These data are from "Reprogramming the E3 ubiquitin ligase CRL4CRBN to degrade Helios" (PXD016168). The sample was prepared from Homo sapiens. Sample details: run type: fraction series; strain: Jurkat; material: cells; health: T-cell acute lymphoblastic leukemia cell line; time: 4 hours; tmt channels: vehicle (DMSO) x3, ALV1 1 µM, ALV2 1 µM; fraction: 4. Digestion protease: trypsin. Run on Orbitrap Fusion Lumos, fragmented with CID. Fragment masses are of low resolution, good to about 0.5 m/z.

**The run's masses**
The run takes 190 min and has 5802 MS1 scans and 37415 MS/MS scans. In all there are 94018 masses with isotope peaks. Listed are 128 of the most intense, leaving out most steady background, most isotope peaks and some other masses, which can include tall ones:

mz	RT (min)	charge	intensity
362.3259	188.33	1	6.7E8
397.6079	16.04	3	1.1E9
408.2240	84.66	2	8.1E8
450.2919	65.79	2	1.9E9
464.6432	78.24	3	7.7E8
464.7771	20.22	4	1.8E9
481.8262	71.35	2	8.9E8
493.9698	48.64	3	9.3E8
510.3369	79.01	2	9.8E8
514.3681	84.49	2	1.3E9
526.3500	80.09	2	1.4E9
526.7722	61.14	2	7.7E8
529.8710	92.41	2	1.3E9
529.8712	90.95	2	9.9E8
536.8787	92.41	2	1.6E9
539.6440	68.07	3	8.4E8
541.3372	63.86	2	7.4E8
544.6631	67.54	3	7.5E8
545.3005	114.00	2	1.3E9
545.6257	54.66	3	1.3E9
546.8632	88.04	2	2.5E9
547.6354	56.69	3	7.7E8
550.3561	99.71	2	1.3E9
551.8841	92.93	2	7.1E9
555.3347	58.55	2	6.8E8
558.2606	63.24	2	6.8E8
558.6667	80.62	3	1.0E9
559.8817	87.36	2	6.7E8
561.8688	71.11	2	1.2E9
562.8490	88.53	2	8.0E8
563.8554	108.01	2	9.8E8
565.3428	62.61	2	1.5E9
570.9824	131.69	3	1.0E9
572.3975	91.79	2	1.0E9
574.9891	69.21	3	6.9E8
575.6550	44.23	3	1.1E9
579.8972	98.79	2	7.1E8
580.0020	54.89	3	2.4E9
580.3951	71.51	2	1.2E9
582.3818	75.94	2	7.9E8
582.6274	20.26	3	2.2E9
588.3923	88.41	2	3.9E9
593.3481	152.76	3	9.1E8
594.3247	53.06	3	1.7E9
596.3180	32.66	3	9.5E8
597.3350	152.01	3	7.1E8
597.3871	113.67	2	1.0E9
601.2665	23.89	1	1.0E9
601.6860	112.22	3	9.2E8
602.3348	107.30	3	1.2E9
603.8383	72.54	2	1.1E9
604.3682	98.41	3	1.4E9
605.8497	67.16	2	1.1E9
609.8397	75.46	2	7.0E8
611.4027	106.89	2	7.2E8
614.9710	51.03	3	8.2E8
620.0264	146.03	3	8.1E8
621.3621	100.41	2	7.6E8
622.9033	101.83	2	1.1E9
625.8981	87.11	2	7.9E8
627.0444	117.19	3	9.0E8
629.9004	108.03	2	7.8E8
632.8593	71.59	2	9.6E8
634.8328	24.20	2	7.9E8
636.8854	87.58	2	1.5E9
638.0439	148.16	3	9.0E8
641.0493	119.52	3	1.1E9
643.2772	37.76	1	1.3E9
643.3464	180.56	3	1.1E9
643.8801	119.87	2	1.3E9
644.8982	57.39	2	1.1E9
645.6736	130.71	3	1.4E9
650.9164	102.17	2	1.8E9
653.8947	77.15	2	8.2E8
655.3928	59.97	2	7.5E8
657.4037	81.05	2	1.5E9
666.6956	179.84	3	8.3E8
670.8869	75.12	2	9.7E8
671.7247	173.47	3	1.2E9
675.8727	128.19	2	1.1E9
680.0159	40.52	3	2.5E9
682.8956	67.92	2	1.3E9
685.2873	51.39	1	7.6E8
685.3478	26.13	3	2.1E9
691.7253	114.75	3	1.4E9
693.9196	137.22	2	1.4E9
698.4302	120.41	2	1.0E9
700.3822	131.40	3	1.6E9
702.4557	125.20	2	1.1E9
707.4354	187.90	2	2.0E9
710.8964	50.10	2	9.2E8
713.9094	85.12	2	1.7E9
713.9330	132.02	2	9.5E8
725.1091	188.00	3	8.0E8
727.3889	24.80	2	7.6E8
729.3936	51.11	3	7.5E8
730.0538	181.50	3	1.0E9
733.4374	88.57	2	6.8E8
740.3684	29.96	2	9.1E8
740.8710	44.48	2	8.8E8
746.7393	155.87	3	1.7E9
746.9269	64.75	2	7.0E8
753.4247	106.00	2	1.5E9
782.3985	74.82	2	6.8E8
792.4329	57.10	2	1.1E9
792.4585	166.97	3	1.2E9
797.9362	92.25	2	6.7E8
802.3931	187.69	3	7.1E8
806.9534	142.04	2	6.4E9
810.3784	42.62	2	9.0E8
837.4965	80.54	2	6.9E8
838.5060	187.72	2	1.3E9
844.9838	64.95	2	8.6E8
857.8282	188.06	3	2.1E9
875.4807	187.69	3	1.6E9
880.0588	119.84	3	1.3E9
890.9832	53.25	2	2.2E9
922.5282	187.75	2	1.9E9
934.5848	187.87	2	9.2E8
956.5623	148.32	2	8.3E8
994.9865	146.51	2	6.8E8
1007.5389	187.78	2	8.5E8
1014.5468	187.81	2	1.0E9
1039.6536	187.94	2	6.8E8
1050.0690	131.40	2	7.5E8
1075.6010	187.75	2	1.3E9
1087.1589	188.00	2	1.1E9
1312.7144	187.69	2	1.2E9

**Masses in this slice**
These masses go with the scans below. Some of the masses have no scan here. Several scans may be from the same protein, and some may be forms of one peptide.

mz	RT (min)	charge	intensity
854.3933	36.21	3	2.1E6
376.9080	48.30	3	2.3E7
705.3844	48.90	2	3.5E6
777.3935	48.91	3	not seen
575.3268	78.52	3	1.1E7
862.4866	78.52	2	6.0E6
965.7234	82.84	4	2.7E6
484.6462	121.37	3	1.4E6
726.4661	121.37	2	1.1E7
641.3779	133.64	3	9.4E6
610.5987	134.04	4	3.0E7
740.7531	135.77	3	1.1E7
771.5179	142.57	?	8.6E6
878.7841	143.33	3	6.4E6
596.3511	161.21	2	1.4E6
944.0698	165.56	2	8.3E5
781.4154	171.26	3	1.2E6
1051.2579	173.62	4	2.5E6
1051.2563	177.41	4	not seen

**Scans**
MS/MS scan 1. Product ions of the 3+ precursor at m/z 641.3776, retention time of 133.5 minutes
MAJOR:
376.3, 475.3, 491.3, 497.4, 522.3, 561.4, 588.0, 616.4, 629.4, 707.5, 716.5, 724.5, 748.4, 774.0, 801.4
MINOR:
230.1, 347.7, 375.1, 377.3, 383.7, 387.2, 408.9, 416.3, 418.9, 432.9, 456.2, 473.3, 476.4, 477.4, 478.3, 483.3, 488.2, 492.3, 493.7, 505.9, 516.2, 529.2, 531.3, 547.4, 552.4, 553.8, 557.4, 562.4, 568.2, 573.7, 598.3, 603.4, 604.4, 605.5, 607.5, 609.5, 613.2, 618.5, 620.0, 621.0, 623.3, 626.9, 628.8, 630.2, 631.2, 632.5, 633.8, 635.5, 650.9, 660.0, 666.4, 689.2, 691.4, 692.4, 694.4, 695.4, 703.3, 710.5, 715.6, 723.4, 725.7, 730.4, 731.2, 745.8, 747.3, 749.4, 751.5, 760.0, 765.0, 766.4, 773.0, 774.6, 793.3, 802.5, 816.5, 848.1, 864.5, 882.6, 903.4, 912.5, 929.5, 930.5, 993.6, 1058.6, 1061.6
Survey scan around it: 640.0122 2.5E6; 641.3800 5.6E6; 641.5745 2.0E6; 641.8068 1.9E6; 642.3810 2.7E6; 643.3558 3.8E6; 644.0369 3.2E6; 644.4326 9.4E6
Possible sequences: {"[+229.1629]-TSTAILSTGIGSLDK[+229.1629]": "very high"}
From: DNA repair protein RAD51 homolog 4 (RAD51D, O75771)
Peaks accounted for:
- y1, 376.3
- y1 M+1, 377.3
- y2, 491.3
- y2 M+1, 492.3
- b9-H2O++, 522.3
- b9++, 531.3
- b10++, 588.0
- y3, 604.4
- y3 M+1, 605.5
- b11++, 616.4
- p-H2O+++, 635.5
- b12-H2O++, 650.9
- b12++, 660.0
- y4, 691.4
- y4 M+1, 692.4
- b5, 703.3
- b13-H2O++, 707.5
- b13++, 716.5
- y5, 748.4
- y5 M+1, 749.4
- b14++, 774.0
- b6, 816.5
- b7, 903.4
- b9, 1061.6

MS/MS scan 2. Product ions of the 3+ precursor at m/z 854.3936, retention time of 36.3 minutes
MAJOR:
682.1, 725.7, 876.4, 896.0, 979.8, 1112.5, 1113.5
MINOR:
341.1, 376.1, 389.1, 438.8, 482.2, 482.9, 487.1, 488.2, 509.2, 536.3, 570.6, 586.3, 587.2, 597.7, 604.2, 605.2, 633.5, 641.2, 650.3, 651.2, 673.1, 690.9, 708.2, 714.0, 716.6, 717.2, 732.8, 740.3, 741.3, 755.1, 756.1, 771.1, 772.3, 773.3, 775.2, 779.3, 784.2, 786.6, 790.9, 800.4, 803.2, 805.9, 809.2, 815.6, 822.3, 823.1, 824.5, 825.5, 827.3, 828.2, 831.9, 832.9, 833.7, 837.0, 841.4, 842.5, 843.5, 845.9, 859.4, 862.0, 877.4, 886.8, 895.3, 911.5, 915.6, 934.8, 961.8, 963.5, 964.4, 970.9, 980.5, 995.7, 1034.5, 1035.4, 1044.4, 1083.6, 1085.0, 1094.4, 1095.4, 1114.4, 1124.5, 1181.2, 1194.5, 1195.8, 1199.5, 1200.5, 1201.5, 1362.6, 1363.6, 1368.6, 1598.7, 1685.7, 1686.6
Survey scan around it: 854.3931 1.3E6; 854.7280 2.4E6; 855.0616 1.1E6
Possible sequences: {"NTVC[+57.0215]EPASPGVSPAC[+57.0215]ASPENC[+57.0215]K[+229.1629]": "very high"}
From: Tumor necrosis factor receptor superfamily member 8 (TNFRSF8, P28908)
Peaks accounted for:
- y5++, 438.8
- y6++, 482.2
- y2, 536.3
- b5-H2O, 586.3
- b5, 604.2
- b5 M+1, 605.2
- y3, 650.3
- y3 M+1, 651.2
- y10++, 682.1
- y11++, 725.7
- b7, 772.3
- b7 M+1, 773.3
- y4, 779.3
- y5, 876.4
- y5 M+1, 877.4
- y15++, 895.3
- y6, 963.5
- y6 M+1, 964.4
- y17++, 979.8
- y7, 1034.5
- b11-H2O, 1094.4
- b11-H2O M+1, 1095.4
- b11, 1112.5
- b11 M+1, 1113.5
- y8, 1194.5
- b12, 1199.5
- y10, 1362.6
- y10 M+1, 1363.6
- b16, 1598.7
- b17, 1685.7

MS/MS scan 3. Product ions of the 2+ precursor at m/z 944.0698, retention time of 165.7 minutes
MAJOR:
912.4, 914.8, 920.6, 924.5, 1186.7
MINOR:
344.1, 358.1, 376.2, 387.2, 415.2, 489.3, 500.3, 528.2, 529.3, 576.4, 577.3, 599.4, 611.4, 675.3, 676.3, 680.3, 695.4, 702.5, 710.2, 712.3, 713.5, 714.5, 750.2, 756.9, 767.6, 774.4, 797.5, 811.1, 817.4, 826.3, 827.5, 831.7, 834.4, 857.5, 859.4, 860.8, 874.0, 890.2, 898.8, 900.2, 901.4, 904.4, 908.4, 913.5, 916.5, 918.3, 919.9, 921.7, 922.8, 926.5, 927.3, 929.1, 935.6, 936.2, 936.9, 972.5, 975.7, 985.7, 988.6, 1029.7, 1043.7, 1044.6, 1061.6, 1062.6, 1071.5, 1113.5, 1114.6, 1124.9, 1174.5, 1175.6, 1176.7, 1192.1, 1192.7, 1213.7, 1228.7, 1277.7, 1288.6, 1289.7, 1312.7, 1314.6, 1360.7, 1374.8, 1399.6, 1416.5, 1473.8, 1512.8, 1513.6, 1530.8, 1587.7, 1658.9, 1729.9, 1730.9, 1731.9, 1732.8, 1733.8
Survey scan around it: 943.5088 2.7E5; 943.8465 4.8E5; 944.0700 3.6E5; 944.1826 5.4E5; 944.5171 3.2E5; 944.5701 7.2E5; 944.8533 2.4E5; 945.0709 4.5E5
Possible sequences: {"[+229.1629]-QGIANLSAEVVSLK[+229.1629]": "high"}
From: Nuclear factor interleukin-3-regulated protein (NFIL3, Q16649)
Peaks accounted for:
- b1, 358.1
- y1, 376.2
- a2, 387.2
- b2, 415.2
- y2, 489.3
- a3, 500.3
- y3, 576.4
- y3 M+1, 577.3
- b4, 599.4
- b5-H2O, 695.4
- b5, 713.5
- b5 M+1, 714.5
- b7, 913.5
- y8-H2O, 1043.7
- y8, 1061.6
- b9, 1113.5
- y10, 1288.6
- y13-NH3, 1512.8

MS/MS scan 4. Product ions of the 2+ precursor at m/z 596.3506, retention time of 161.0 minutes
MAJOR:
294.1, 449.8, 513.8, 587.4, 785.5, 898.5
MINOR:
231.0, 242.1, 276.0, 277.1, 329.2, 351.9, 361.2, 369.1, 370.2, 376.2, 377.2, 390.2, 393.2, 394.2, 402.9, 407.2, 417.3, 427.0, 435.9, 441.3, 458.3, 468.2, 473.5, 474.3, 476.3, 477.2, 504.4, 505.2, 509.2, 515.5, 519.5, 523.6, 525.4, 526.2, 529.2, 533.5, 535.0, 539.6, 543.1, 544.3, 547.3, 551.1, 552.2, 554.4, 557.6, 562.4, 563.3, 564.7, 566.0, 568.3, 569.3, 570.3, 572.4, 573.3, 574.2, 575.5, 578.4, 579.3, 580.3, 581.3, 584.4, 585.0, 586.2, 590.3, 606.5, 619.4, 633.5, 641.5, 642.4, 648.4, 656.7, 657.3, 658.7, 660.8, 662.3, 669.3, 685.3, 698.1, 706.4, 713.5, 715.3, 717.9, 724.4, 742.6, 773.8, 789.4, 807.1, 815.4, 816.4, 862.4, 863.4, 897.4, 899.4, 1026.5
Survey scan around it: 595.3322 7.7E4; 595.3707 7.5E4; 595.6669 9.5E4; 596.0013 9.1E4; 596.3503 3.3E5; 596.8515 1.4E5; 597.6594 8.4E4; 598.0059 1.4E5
Possible sequences: {"[+229.1629]-VSQLQIQF": "very high"}
From: Nuclear receptor 2C2-associated protein (NR2C2AP, Q86WQ0)
Peaks accounted for:
- y2-H2O, 276.0
- y2, 294.1
- b1, 329.2
- y3, 407.2
- b3, 544.3
- p-H2O++, 587.4
- b4, 657.3
- b5, 785.5
- b6, 898.5
- b6 M+1, 899.4
- b7, 1026.5

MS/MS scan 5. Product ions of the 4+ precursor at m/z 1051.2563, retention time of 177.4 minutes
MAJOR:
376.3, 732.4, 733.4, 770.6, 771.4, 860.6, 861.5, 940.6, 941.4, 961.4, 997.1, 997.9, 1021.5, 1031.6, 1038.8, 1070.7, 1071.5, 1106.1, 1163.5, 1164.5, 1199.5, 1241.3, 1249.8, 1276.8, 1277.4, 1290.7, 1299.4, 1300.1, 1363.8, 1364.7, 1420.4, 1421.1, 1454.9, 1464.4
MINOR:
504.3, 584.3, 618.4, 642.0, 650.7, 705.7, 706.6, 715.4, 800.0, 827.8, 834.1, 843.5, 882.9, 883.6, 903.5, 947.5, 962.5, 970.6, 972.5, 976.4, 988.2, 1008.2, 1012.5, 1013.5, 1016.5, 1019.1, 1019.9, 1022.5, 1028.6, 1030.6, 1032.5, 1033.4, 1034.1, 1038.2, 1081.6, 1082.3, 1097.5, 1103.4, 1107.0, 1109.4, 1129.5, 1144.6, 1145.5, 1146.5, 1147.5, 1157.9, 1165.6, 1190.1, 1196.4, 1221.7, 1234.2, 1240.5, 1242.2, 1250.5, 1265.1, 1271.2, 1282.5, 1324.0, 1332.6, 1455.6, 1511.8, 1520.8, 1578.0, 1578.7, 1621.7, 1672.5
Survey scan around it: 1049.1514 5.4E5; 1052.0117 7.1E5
Possible sequences: {"[+229.1629]-EN[+0.9840]GIHEEQDQEPQDLFADATVELSLDSTQNNQK[+229.1629]": "high"}
From: Sorting nexin-1 (SNX1, Q13596)
Peaks accounted for:
- y1, 376.3
- y2, 504.3
- b8++, 584.3
- y3, 618.4
- b9++, 642.0
- y4-NH3, 715.4
- y4, 732.4
- y4 M+1, 733.4
- b11++, 770.6
- y5-NH3, 843.5
- y5, 860.6
- y5 M+1, 861.5
- b13++, 882.9
- b14++, 940.6
- y6, 961.4
- y6 M+1, 962.5
- b7-H2O, 1021.5
- b7-H2O M+1, 1022.5
- y7-H2O, 1030.6
- b16++, 1070.7
- y8 or b18++, 1163.5
- b19++, 1199.5
- b20++, 1249.8
- y9, 1276.8
- b9, 1282.5
- b21++, 1299.4
- y10 or b22++, 1363.8
- b23++, 1420.4
- b24-H2O++, 1454.9
- b26++, 1578.0

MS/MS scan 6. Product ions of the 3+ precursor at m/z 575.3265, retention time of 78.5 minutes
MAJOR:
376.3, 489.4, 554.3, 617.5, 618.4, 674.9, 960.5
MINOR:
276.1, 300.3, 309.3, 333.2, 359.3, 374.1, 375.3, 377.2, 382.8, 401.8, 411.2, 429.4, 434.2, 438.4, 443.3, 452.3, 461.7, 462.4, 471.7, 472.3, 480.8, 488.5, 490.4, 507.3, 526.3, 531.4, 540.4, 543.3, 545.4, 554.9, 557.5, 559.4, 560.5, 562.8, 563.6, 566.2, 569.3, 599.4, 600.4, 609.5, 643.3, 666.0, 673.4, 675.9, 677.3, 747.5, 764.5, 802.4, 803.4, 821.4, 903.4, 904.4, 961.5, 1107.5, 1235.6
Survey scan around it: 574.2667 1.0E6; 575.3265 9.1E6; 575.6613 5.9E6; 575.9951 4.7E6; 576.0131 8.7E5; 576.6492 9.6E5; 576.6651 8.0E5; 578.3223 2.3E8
Possible sequences: {"[+229.1629]-ETVNETGFQLK[+229.1629]": "very high"}
From: Sorting nexin-4 (SNX4, O95219)
Peaks accounted for:
- y3++, 309.3
- y1, 376.3
- y1 M+1, 377.2
- y4++, 382.8
- b5++, 401.8
- y5++, 411.2
- b6++, 452.3
- y6++, 461.7
- b7-H2O++, 471.7
- b7++, 480.8
- y2, 489.4
- y2 M+1, 490.4
- b8-H2O++, 545.4
- b8++, 554.3
- b3, 559.4
- b3 M+1, 560.5
- y3-NH3, 600.4
- b9-H2O++, 609.5
- y3, 617.5
- b9++, 618.4
- b10-H2O++, 666.0
- b4, 673.4
- b10++, 674.9
- y4, 764.5
- b5, 802.4
- b5 M+1, 803.4
- y5, 821.4
- b6, 903.4
- b6 M+1, 904.4
- b7, 960.5
- b7 M+1, 961.5
- b8, 1107.5
- b9, 1235.6

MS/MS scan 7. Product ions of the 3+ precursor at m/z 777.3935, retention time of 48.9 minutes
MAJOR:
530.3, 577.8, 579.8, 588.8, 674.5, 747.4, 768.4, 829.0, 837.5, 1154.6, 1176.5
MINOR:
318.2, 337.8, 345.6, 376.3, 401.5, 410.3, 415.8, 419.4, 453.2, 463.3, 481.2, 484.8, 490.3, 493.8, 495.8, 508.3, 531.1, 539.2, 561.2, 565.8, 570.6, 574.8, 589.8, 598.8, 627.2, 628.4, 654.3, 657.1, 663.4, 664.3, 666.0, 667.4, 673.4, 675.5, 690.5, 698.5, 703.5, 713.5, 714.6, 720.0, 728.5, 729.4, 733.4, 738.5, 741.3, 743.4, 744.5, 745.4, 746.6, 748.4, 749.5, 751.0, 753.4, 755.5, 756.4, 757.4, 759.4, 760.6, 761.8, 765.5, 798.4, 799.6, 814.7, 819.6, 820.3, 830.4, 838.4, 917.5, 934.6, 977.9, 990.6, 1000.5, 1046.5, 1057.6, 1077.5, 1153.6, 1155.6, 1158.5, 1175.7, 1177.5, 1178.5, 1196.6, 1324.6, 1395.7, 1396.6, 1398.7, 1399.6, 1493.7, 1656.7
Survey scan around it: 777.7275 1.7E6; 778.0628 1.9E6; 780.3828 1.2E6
Possible sequences: {"[+229.1629]-VNHSYC[+57.0215]SVPGYYPSNK[+229.1629]": "very high"}
From: E3 SUMO-protein ligase PIAS4 (PIAS4, Q8N2W9)
Peaks accounted for:
- y4++, 337.8
- y1, 376.3
- b5++, 415.8
- y5++, 419.4
- b6++, 495.8
- b7-H2O++, 530.3
- b7++, 539.2
- y8++, 577.8
- b8-H2O++, 579.8
- b8++, 588.8
- b10++, 666.0
- b4, 667.4
- y4, 674.5
- y4 M+1, 675.5
- b11++, 747.4
- b12++, 829.0
- b5, 830.4
- y5, 837.5
- y5 M+1, 838.4
- b6, 990.6
- y6, 1000.5
- y7, 1057.6
- b7, 1077.5
- y8, 1154.6
- y8 M+1, 1155.6
- b8-H2O, 1158.5
- b8, 1176.5
- b8 M+1, 1177.5

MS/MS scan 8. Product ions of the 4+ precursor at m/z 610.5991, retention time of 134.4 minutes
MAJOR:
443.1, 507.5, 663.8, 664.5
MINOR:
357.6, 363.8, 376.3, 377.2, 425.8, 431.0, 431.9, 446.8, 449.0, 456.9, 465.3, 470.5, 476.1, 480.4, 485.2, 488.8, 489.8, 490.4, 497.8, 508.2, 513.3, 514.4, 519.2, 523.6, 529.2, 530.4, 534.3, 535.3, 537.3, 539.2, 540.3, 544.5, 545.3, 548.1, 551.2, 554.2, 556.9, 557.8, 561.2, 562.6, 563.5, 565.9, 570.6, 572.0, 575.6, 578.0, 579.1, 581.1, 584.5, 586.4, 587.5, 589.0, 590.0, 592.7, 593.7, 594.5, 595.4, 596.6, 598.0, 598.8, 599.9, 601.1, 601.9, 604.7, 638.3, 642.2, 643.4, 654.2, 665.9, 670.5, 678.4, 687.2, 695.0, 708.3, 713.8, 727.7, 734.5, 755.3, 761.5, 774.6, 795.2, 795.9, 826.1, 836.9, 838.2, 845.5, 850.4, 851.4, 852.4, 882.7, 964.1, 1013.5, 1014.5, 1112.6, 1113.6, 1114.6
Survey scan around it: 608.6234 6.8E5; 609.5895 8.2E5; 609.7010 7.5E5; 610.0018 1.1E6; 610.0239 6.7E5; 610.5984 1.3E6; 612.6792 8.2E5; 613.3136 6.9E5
Possible sequences: no confident match

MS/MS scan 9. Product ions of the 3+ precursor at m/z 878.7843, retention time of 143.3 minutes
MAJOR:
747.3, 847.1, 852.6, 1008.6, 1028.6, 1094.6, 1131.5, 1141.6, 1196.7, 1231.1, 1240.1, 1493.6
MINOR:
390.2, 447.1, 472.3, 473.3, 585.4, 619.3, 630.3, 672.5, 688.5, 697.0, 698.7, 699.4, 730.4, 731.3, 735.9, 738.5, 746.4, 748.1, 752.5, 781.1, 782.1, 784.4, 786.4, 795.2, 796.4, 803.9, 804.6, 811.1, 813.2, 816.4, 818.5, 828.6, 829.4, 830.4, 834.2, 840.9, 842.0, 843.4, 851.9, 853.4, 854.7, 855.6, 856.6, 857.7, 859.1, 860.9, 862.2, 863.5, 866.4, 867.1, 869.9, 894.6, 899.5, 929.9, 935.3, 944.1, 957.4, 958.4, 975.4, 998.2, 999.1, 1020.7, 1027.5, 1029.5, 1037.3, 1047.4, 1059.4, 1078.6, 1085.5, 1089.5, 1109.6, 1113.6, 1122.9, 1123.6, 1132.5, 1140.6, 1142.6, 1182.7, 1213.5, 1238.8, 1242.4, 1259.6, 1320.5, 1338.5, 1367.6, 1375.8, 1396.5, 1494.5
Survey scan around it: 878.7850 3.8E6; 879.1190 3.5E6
Possible sequences: {"[+229.1629]-LELSNLEIPHQGVQVEGDGFSH": "very high"}
From: Mediator of RNA polymerase II transcription subunit 14 (MED14, O60244)
Peaks accounted for:
- y3, 390.2
- y4, 447.1
- b2, 472.3
- b3, 585.4
- y6, 619.3
- y12++, 630.3
- b4, 672.5
- y13++, 698.7
- y14-H2O++, 738.5
- y14++, 747.3
- b11++, 752.5
- b12++, 781.1
- b5, 786.4
- y15++, 803.9
- y8-H2O, 829.4
- b13++, 830.4
- b14++, 894.6
- b6, 899.5
- b15++, 944.1
- y9-H2O, 957.4
- y9-NH3, 958.4
- y9, 975.4
- b16++, 1008.6
- b7, 1028.6
- b7 M+1, 1029.5
- b18++, 1094.6
- a8, 1113.6
- y11, 1131.5
- y11 M+1, 1132.5
- b8, 1141.6
- b8 M+1, 1142.6
- b20++, 1196.7
- b21-H2O++, 1231.1
- b9, 1238.8
- b21++, 1240.1
- y12, 1259.6
- b10, 1375.8
- y13, 1396.5
- y14, 1493.6
- y14 M+1, 1494.5

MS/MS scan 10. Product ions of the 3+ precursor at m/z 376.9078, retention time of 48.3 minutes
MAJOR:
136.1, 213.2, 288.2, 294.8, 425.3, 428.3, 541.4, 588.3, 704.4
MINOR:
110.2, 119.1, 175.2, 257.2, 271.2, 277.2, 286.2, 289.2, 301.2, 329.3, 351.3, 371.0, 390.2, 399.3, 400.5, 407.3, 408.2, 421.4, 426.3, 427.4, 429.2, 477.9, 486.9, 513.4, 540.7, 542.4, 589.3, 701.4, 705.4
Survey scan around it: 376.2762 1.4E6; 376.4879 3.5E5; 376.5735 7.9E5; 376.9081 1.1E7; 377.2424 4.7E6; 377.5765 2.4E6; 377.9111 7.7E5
Possible sequences: {"[+229.1629]-VVIYHLR": "very high"}
From: Nuclear receptor 2C2-associated protein (NR2C2AP, Q86WQ0)
Peaks accounted for:
- imm. H, 110.2
- imm. Y, 136.1
- y1, 175.2
- y3++, 213.2
- y2, 288.2
- y4++, 294.8
- a1, 301.2
- b1, 329.3
- y5++, 351.3
- y3-H2O, 407.3
- b5++, 421.4
- y3, 425.3
- y3 M+1, 426.3
- b2, 428.3
- b2 M+1, 429.2
- b6++, 477.9
- a3, 513.4
- b3, 541.4
- b3 M+1, 542.4
- y4, 588.3
- y4 M+1, 589.3
- y5, 701.4
- b4, 704.4
- b4 M+1, 705.4

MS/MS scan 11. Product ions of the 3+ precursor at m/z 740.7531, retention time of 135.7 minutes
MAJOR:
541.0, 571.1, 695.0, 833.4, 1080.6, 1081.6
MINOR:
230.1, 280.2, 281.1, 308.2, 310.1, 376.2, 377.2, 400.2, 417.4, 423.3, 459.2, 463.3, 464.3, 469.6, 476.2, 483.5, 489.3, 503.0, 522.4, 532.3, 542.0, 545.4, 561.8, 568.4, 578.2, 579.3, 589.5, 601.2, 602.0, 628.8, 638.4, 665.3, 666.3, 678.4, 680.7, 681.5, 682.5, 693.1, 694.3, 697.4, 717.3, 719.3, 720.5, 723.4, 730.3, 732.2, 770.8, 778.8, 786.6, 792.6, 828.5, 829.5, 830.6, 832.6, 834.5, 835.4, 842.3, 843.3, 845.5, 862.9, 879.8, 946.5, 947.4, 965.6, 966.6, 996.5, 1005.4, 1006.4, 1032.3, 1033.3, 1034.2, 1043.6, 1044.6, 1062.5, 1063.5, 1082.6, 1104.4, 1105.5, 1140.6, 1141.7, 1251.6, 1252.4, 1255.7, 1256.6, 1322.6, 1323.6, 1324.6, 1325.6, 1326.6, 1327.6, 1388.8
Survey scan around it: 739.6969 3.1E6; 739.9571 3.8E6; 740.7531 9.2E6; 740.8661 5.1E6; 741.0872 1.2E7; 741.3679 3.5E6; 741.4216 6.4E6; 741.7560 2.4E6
Possible sequences: {"[+229.1629]-PLQIFHDPPLPASDSK[+229.1629]": "very high"}
From: Mediator of RNA polymerase II transcription subunit 14 (MED14, O60244)
Peaks accounted for:
- y1, 376.2
- y2, 463.3
- y2 M+1, 464.3
- b7++, 541.0
- b3, 568.4
- y9++, 571.1
- b8++, 589.5
- y4, 665.3
- y4 M+1, 666.3
- b10++, 694.3
- b5, 828.5
- y6, 833.4
- y6 M+1, 834.5
- y7, 946.5
- b6, 965.6
- y8, 1043.6
- b7-H2O, 1062.5
- b7-H2O M+1, 1063.5
- b7, 1080.6
- y9, 1140.6

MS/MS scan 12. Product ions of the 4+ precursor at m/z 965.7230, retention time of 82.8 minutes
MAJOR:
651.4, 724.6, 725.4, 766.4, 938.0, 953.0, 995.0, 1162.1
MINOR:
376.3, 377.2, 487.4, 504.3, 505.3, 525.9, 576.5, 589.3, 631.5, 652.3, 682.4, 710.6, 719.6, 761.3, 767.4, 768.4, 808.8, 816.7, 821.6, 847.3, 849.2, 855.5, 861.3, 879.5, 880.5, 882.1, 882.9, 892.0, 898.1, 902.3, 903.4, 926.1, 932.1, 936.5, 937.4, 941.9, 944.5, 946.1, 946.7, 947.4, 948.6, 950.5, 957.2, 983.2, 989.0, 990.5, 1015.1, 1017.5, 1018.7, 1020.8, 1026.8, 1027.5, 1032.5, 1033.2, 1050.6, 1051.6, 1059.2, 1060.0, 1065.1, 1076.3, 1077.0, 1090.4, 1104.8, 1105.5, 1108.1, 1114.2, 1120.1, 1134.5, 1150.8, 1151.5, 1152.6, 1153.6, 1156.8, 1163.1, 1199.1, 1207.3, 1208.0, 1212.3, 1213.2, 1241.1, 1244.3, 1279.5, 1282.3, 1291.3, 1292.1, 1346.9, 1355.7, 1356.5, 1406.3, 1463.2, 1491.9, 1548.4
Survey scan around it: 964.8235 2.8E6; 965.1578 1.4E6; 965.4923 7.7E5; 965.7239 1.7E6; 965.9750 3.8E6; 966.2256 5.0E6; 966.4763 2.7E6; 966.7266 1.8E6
Possible sequences: {"[+229.1629]-MNNPSETSK[+229.1629]PSMESGDGNTGTQTNGLDFQK[+229.1629]": "very high"}
From: POU domain, class 2, transcription factor 1 (POU2F1, P14859)
Peaks accounted for:
- y1, 376.3
- y1 M+1, 377.2
- y2, 504.3
- y2 M+1, 505.3
- b3, 589.3
- y3, 651.4
- y3 M+1, 652.3
- b9++, 724.6
- y4, 766.4
- y4 M+1, 767.4
- y5, 879.5
- y5 M+1, 880.5
- b12++, 882.1
- b6, 902.3
- b6 M+1, 903.4
- y6, 936.5
- b13++, 946.7
- y23+++, 953.0
- b14++, 990.5
- y7-H2O, 1032.5
- y7, 1050.6
- y7 M+1, 1051.6
- b16++, 1076.3
- b8, 1090.4
- y8, 1151.5
- y21++, 1207.3
- b19++, 1212.3
- b21++, 1291.3

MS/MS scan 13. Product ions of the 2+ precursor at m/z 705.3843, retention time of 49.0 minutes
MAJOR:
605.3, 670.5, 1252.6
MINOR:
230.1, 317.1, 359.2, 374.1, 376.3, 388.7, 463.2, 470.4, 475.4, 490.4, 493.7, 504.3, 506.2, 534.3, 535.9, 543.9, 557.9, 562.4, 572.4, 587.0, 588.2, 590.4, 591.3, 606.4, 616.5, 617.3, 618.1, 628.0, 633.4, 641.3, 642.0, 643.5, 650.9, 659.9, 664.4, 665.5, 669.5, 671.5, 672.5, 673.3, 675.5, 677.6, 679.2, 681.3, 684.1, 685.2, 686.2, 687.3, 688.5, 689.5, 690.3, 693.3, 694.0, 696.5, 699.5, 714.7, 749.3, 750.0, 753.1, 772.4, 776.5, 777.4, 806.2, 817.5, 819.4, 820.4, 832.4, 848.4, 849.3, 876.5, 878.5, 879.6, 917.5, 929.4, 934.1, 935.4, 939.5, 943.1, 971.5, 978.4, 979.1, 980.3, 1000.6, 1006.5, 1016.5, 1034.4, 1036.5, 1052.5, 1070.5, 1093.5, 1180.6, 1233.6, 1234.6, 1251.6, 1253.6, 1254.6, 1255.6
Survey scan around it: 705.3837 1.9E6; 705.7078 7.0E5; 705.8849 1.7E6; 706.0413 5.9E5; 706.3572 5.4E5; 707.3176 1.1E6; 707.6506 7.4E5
Possible sequences: {"[+229.1629]-SGC[+57.0215]GWASVK[+229.1629]": "very high"}
From: MPN domain-containing protein (MPND, Q8N594)
Peaks accounted for:
- y1, 376.3
- y2, 475.4
- a3, 506.2
- b3, 534.3
- y3, 562.4
- b4, 591.3
- y4, 633.4
- p-H2O++, 696.5
- b5, 777.4
- y5, 819.4
- b6, 848.4
- b6 M+1, 849.3
- y6, 876.5
- b7-H2O, 917.5
- b7, 935.4
- a8, 1006.5
- b8-H2O, 1016.5
- b8, 1034.4
- y7, 1036.5
- y8, 1093.5

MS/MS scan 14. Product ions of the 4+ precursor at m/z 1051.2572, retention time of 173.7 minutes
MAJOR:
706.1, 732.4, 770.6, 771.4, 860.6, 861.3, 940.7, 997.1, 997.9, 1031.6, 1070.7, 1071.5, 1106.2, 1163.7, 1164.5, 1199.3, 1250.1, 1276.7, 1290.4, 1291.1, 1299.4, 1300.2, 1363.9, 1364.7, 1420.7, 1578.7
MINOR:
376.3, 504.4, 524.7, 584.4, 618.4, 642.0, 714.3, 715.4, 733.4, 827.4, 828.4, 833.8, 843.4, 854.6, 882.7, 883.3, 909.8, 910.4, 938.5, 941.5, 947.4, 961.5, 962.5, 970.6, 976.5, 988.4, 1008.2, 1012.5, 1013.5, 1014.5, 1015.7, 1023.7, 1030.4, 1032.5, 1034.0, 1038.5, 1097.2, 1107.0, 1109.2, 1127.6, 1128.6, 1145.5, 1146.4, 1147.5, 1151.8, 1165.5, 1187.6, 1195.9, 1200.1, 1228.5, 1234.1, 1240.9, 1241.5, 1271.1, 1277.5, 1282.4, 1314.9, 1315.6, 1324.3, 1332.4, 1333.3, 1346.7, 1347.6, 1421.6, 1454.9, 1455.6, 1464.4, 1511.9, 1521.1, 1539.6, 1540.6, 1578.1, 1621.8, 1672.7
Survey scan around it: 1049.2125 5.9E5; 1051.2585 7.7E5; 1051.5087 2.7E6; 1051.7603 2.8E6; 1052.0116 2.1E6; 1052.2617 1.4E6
Same precursor as scan 5, but 4 min earlier. Recurring here: scan 5's b26++, y1, y2, y3, y4, y5, y6 and y9.
Possible sequences: {"[+229.1629]-EN[+0.9840]GIHEEQDQEPQDLFADATVELSLDSTQNNQK[+229.1629]": "high", "[+229.1629]-ENGIHEEQ[+0.9840]DQEPQDLFADATVELSLDSTQNNQK[+229.1629]": "very low"}
These differ only in where the modification sits.
From: Sorting nexin-1 (SNX1, Q13596)
Peaks accounted for, assuming the first:
- y1, 376.3
- y2, 504.4
- b8++, 584.4
- y3, 618.4
- b9++, 642.0
- b10++, 706.1
- y4, 732.4
- y4 M+1, 733.4
- b11++, 770.6
- y5, 860.6
- b13++, 883.3
- b6, 910.4
- b14++, 940.7
- y6, 961.5
- y6 M+1, 962.5
- y7-NH3, 1031.6
- y7-NH3 M+1, 1032.5
- b16++, 1070.7
- b17++, 1106.2
- y8, 1163.7
- y8 M+1, 1164.5
- b19++, 1199.3
- y9, 1276.7
- b21-H2O++, 1290.4
- b21++, 1299.4
- y22++, 1332.4
- y10-NH3, 1346.7
- y10-NH3 M+1, 1347.6
- b22++, 1363.9
- b23++, 1420.7
- b24-H2O++, 1454.9
- b11, 1539.6
- b11 M+1, 1540.6
- b26++, 1578.1

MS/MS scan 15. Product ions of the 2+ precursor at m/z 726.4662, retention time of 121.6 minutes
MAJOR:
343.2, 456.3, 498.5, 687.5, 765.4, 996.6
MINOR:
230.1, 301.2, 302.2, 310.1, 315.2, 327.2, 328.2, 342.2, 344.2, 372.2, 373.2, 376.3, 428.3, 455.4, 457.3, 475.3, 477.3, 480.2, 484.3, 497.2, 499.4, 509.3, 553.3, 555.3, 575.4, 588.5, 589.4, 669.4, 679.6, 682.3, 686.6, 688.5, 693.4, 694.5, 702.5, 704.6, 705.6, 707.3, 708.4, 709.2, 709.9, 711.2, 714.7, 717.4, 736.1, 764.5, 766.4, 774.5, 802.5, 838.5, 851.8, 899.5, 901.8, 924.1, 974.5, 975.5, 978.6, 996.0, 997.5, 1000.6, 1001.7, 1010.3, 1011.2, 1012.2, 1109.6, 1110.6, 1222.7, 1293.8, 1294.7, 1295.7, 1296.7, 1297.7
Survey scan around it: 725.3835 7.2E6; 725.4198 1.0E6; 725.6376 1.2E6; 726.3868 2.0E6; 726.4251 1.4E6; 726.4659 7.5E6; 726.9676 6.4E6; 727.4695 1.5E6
Possible sequences: {"[+229.1629]-IIPPDPITK[+229.1629]": "very high"}
From: Mediator of RNA polymerase II transcription subunit 14 (MED14, O60244)
Peaks accounted for:
- a1, 315.2
- b1, 343.2
- y1, 376.3
- a2, 428.3
- b2, 456.3
- b2 M+1, 457.3
- y2, 477.3
- y7++, 498.5
- b3, 553.3
- y4, 687.5
- y4 M+1, 688.5
- b5, 765.4
- b5 M+1, 766.4
- y5, 802.5
- y6, 899.5
- b7, 975.5
- y7, 996.6
- y7 M+1, 997.5
- y8, 1109.6
- y8 M+1, 1110.6

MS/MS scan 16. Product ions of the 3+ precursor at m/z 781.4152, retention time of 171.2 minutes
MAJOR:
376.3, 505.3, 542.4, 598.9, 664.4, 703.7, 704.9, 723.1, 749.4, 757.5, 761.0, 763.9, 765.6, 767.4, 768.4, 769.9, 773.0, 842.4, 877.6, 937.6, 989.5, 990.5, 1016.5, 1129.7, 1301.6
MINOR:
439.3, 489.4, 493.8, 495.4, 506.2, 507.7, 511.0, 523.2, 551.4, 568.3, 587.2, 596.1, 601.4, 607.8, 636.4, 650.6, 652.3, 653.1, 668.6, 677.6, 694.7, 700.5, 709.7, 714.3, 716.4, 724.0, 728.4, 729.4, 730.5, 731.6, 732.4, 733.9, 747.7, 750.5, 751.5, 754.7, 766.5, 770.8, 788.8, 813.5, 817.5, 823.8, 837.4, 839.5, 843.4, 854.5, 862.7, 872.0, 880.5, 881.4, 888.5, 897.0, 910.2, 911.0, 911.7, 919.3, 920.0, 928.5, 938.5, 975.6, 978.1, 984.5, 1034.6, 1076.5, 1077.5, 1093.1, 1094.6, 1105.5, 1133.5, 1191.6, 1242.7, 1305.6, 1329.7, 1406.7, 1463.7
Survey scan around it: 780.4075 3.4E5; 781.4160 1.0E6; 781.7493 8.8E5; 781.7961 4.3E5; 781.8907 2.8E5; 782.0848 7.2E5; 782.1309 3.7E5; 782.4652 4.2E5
Possible sequences: {"[+229.1629]-LEQELFSGGN[+0.9840]TGINFEK[+229.1629]": "very low", "[+229.1629]-LEQ[+0.9840]ELFSGGNTGINFEK[+229.1629]": "very low", "[+229.1629]-LEQELFSGGNTGIN[+0.9840]FEK[+229.1629]": "very low"}
These differ only in where the modification sits.
From: ATP-dependent RNA helicase DDX3X (DDX3X, O00571) (or a close relative), if the peptide is right
Peaks accounted for, assuming the first:
- y1, 376.3
- y2, 505.3
- y2 M+1, 506.2
- y3, 652.3
- y11++, 677.6
- b11++, 703.7
- b12++, 732.4
- y4-NH3, 749.4
- y4-NH3 M+1, 750.5
- b13++, 788.8
- b5, 842.4
- b5 M+1, 843.4
- y14++, 872.0
- b6, 989.5
- b7, 1076.5
- b7 M+1, 1077.5
- b8, 1133.5
- y9-H2O, 1191.6
- b10, 1305.6
- b11, 1406.7
- b12, 1463.7

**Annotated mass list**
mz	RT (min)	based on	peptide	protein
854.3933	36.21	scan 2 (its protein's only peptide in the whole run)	NTVC[+57.0215]EPASPGVSPAC[+57.0215]ASPENC[+57.0215]K[+229.1629]	TNFRSF8 (rests on one peptide)
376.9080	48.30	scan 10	[+229.1629]-VVIYHLR	NR2C2AP
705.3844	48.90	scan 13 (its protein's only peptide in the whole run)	[+229.1629]-SGC[+57.0215]GWASVK[+229.1629]	MPND (rests on one peptide)
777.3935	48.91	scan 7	[+229.1629]-VNHSYC[+57.0215]SVPGYYPSNK[+229.1629]	PIAS4
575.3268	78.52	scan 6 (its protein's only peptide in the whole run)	[+229.1629]-ETVNETGFQLK[+229.1629]	SNX4 (rests on one peptide)
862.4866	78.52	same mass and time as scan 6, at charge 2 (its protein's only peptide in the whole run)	[+229.1629]-ETVNETGFQLK[+229.1629]	SNX4 (rests on one peptide)
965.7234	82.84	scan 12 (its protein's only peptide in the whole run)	[+229.1629]-MNNPSETSK[+229.1629]PSMESGDGNTGTQTNGLDFQK[+229.1629]	POU2F1 (rests on one peptide)
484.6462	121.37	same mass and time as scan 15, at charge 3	[+229.1629]-IIPPDPITK[+229.1629]	MED14
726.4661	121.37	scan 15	[+229.1629]-IIPPDPITK[+229.1629]	MED14
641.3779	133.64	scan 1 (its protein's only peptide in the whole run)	[+229.1629]-TSTAILSTGIGSLDK[+229.1629]	RAD51D (rests on one peptide)
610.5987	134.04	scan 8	unassigned	-
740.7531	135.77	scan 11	[+229.1629]-PLQIFHDPPLPASDSK[+229.1629]	MED14
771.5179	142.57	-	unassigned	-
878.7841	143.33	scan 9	[+229.1629]-LELSNLEIPHQGVQVEGDGFSH	MED14
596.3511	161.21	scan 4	[+229.1629]-VSQLQIQF	NR2C2AP
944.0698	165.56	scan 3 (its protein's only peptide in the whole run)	[+229.1629]-QGIANLSAEVVSLK[+229.1629]	NFIL3 (rests on one peptide)
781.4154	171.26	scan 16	[+229.1629]-LEQELFSGGN[+0.9840]TGINFEK[+229.1629] (only a guess)	DDX3X (or a close relative), if the peptide is right
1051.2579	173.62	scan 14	[+229.1629]-EN[+0.9840]GIHEEQDQEPQDLFADATVELSLDSTQNNQK[+229.1629] (site uncertain)	SNX1
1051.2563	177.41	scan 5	[+229.1629]-EN[+0.9840]GIHEEQDQEPQDLFADATVELSLDSTQNNQK[+229.1629]	SNX1

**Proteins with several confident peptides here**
- Scans 4 and 10: 2 peptides of Nuclear receptor 2C2-associated protein (NR2C2AP, Q86WQ0). These scans cover residues 59-66 and 127-133 of its 139 residues.
- Scans 9, 11 and 15: 3 peptides of Mediator of RNA polymerase II transcription subunit 14 (MED14, O60244). These scans cover residues 177-185, 369-384 and 659-680 of its 1454 residues.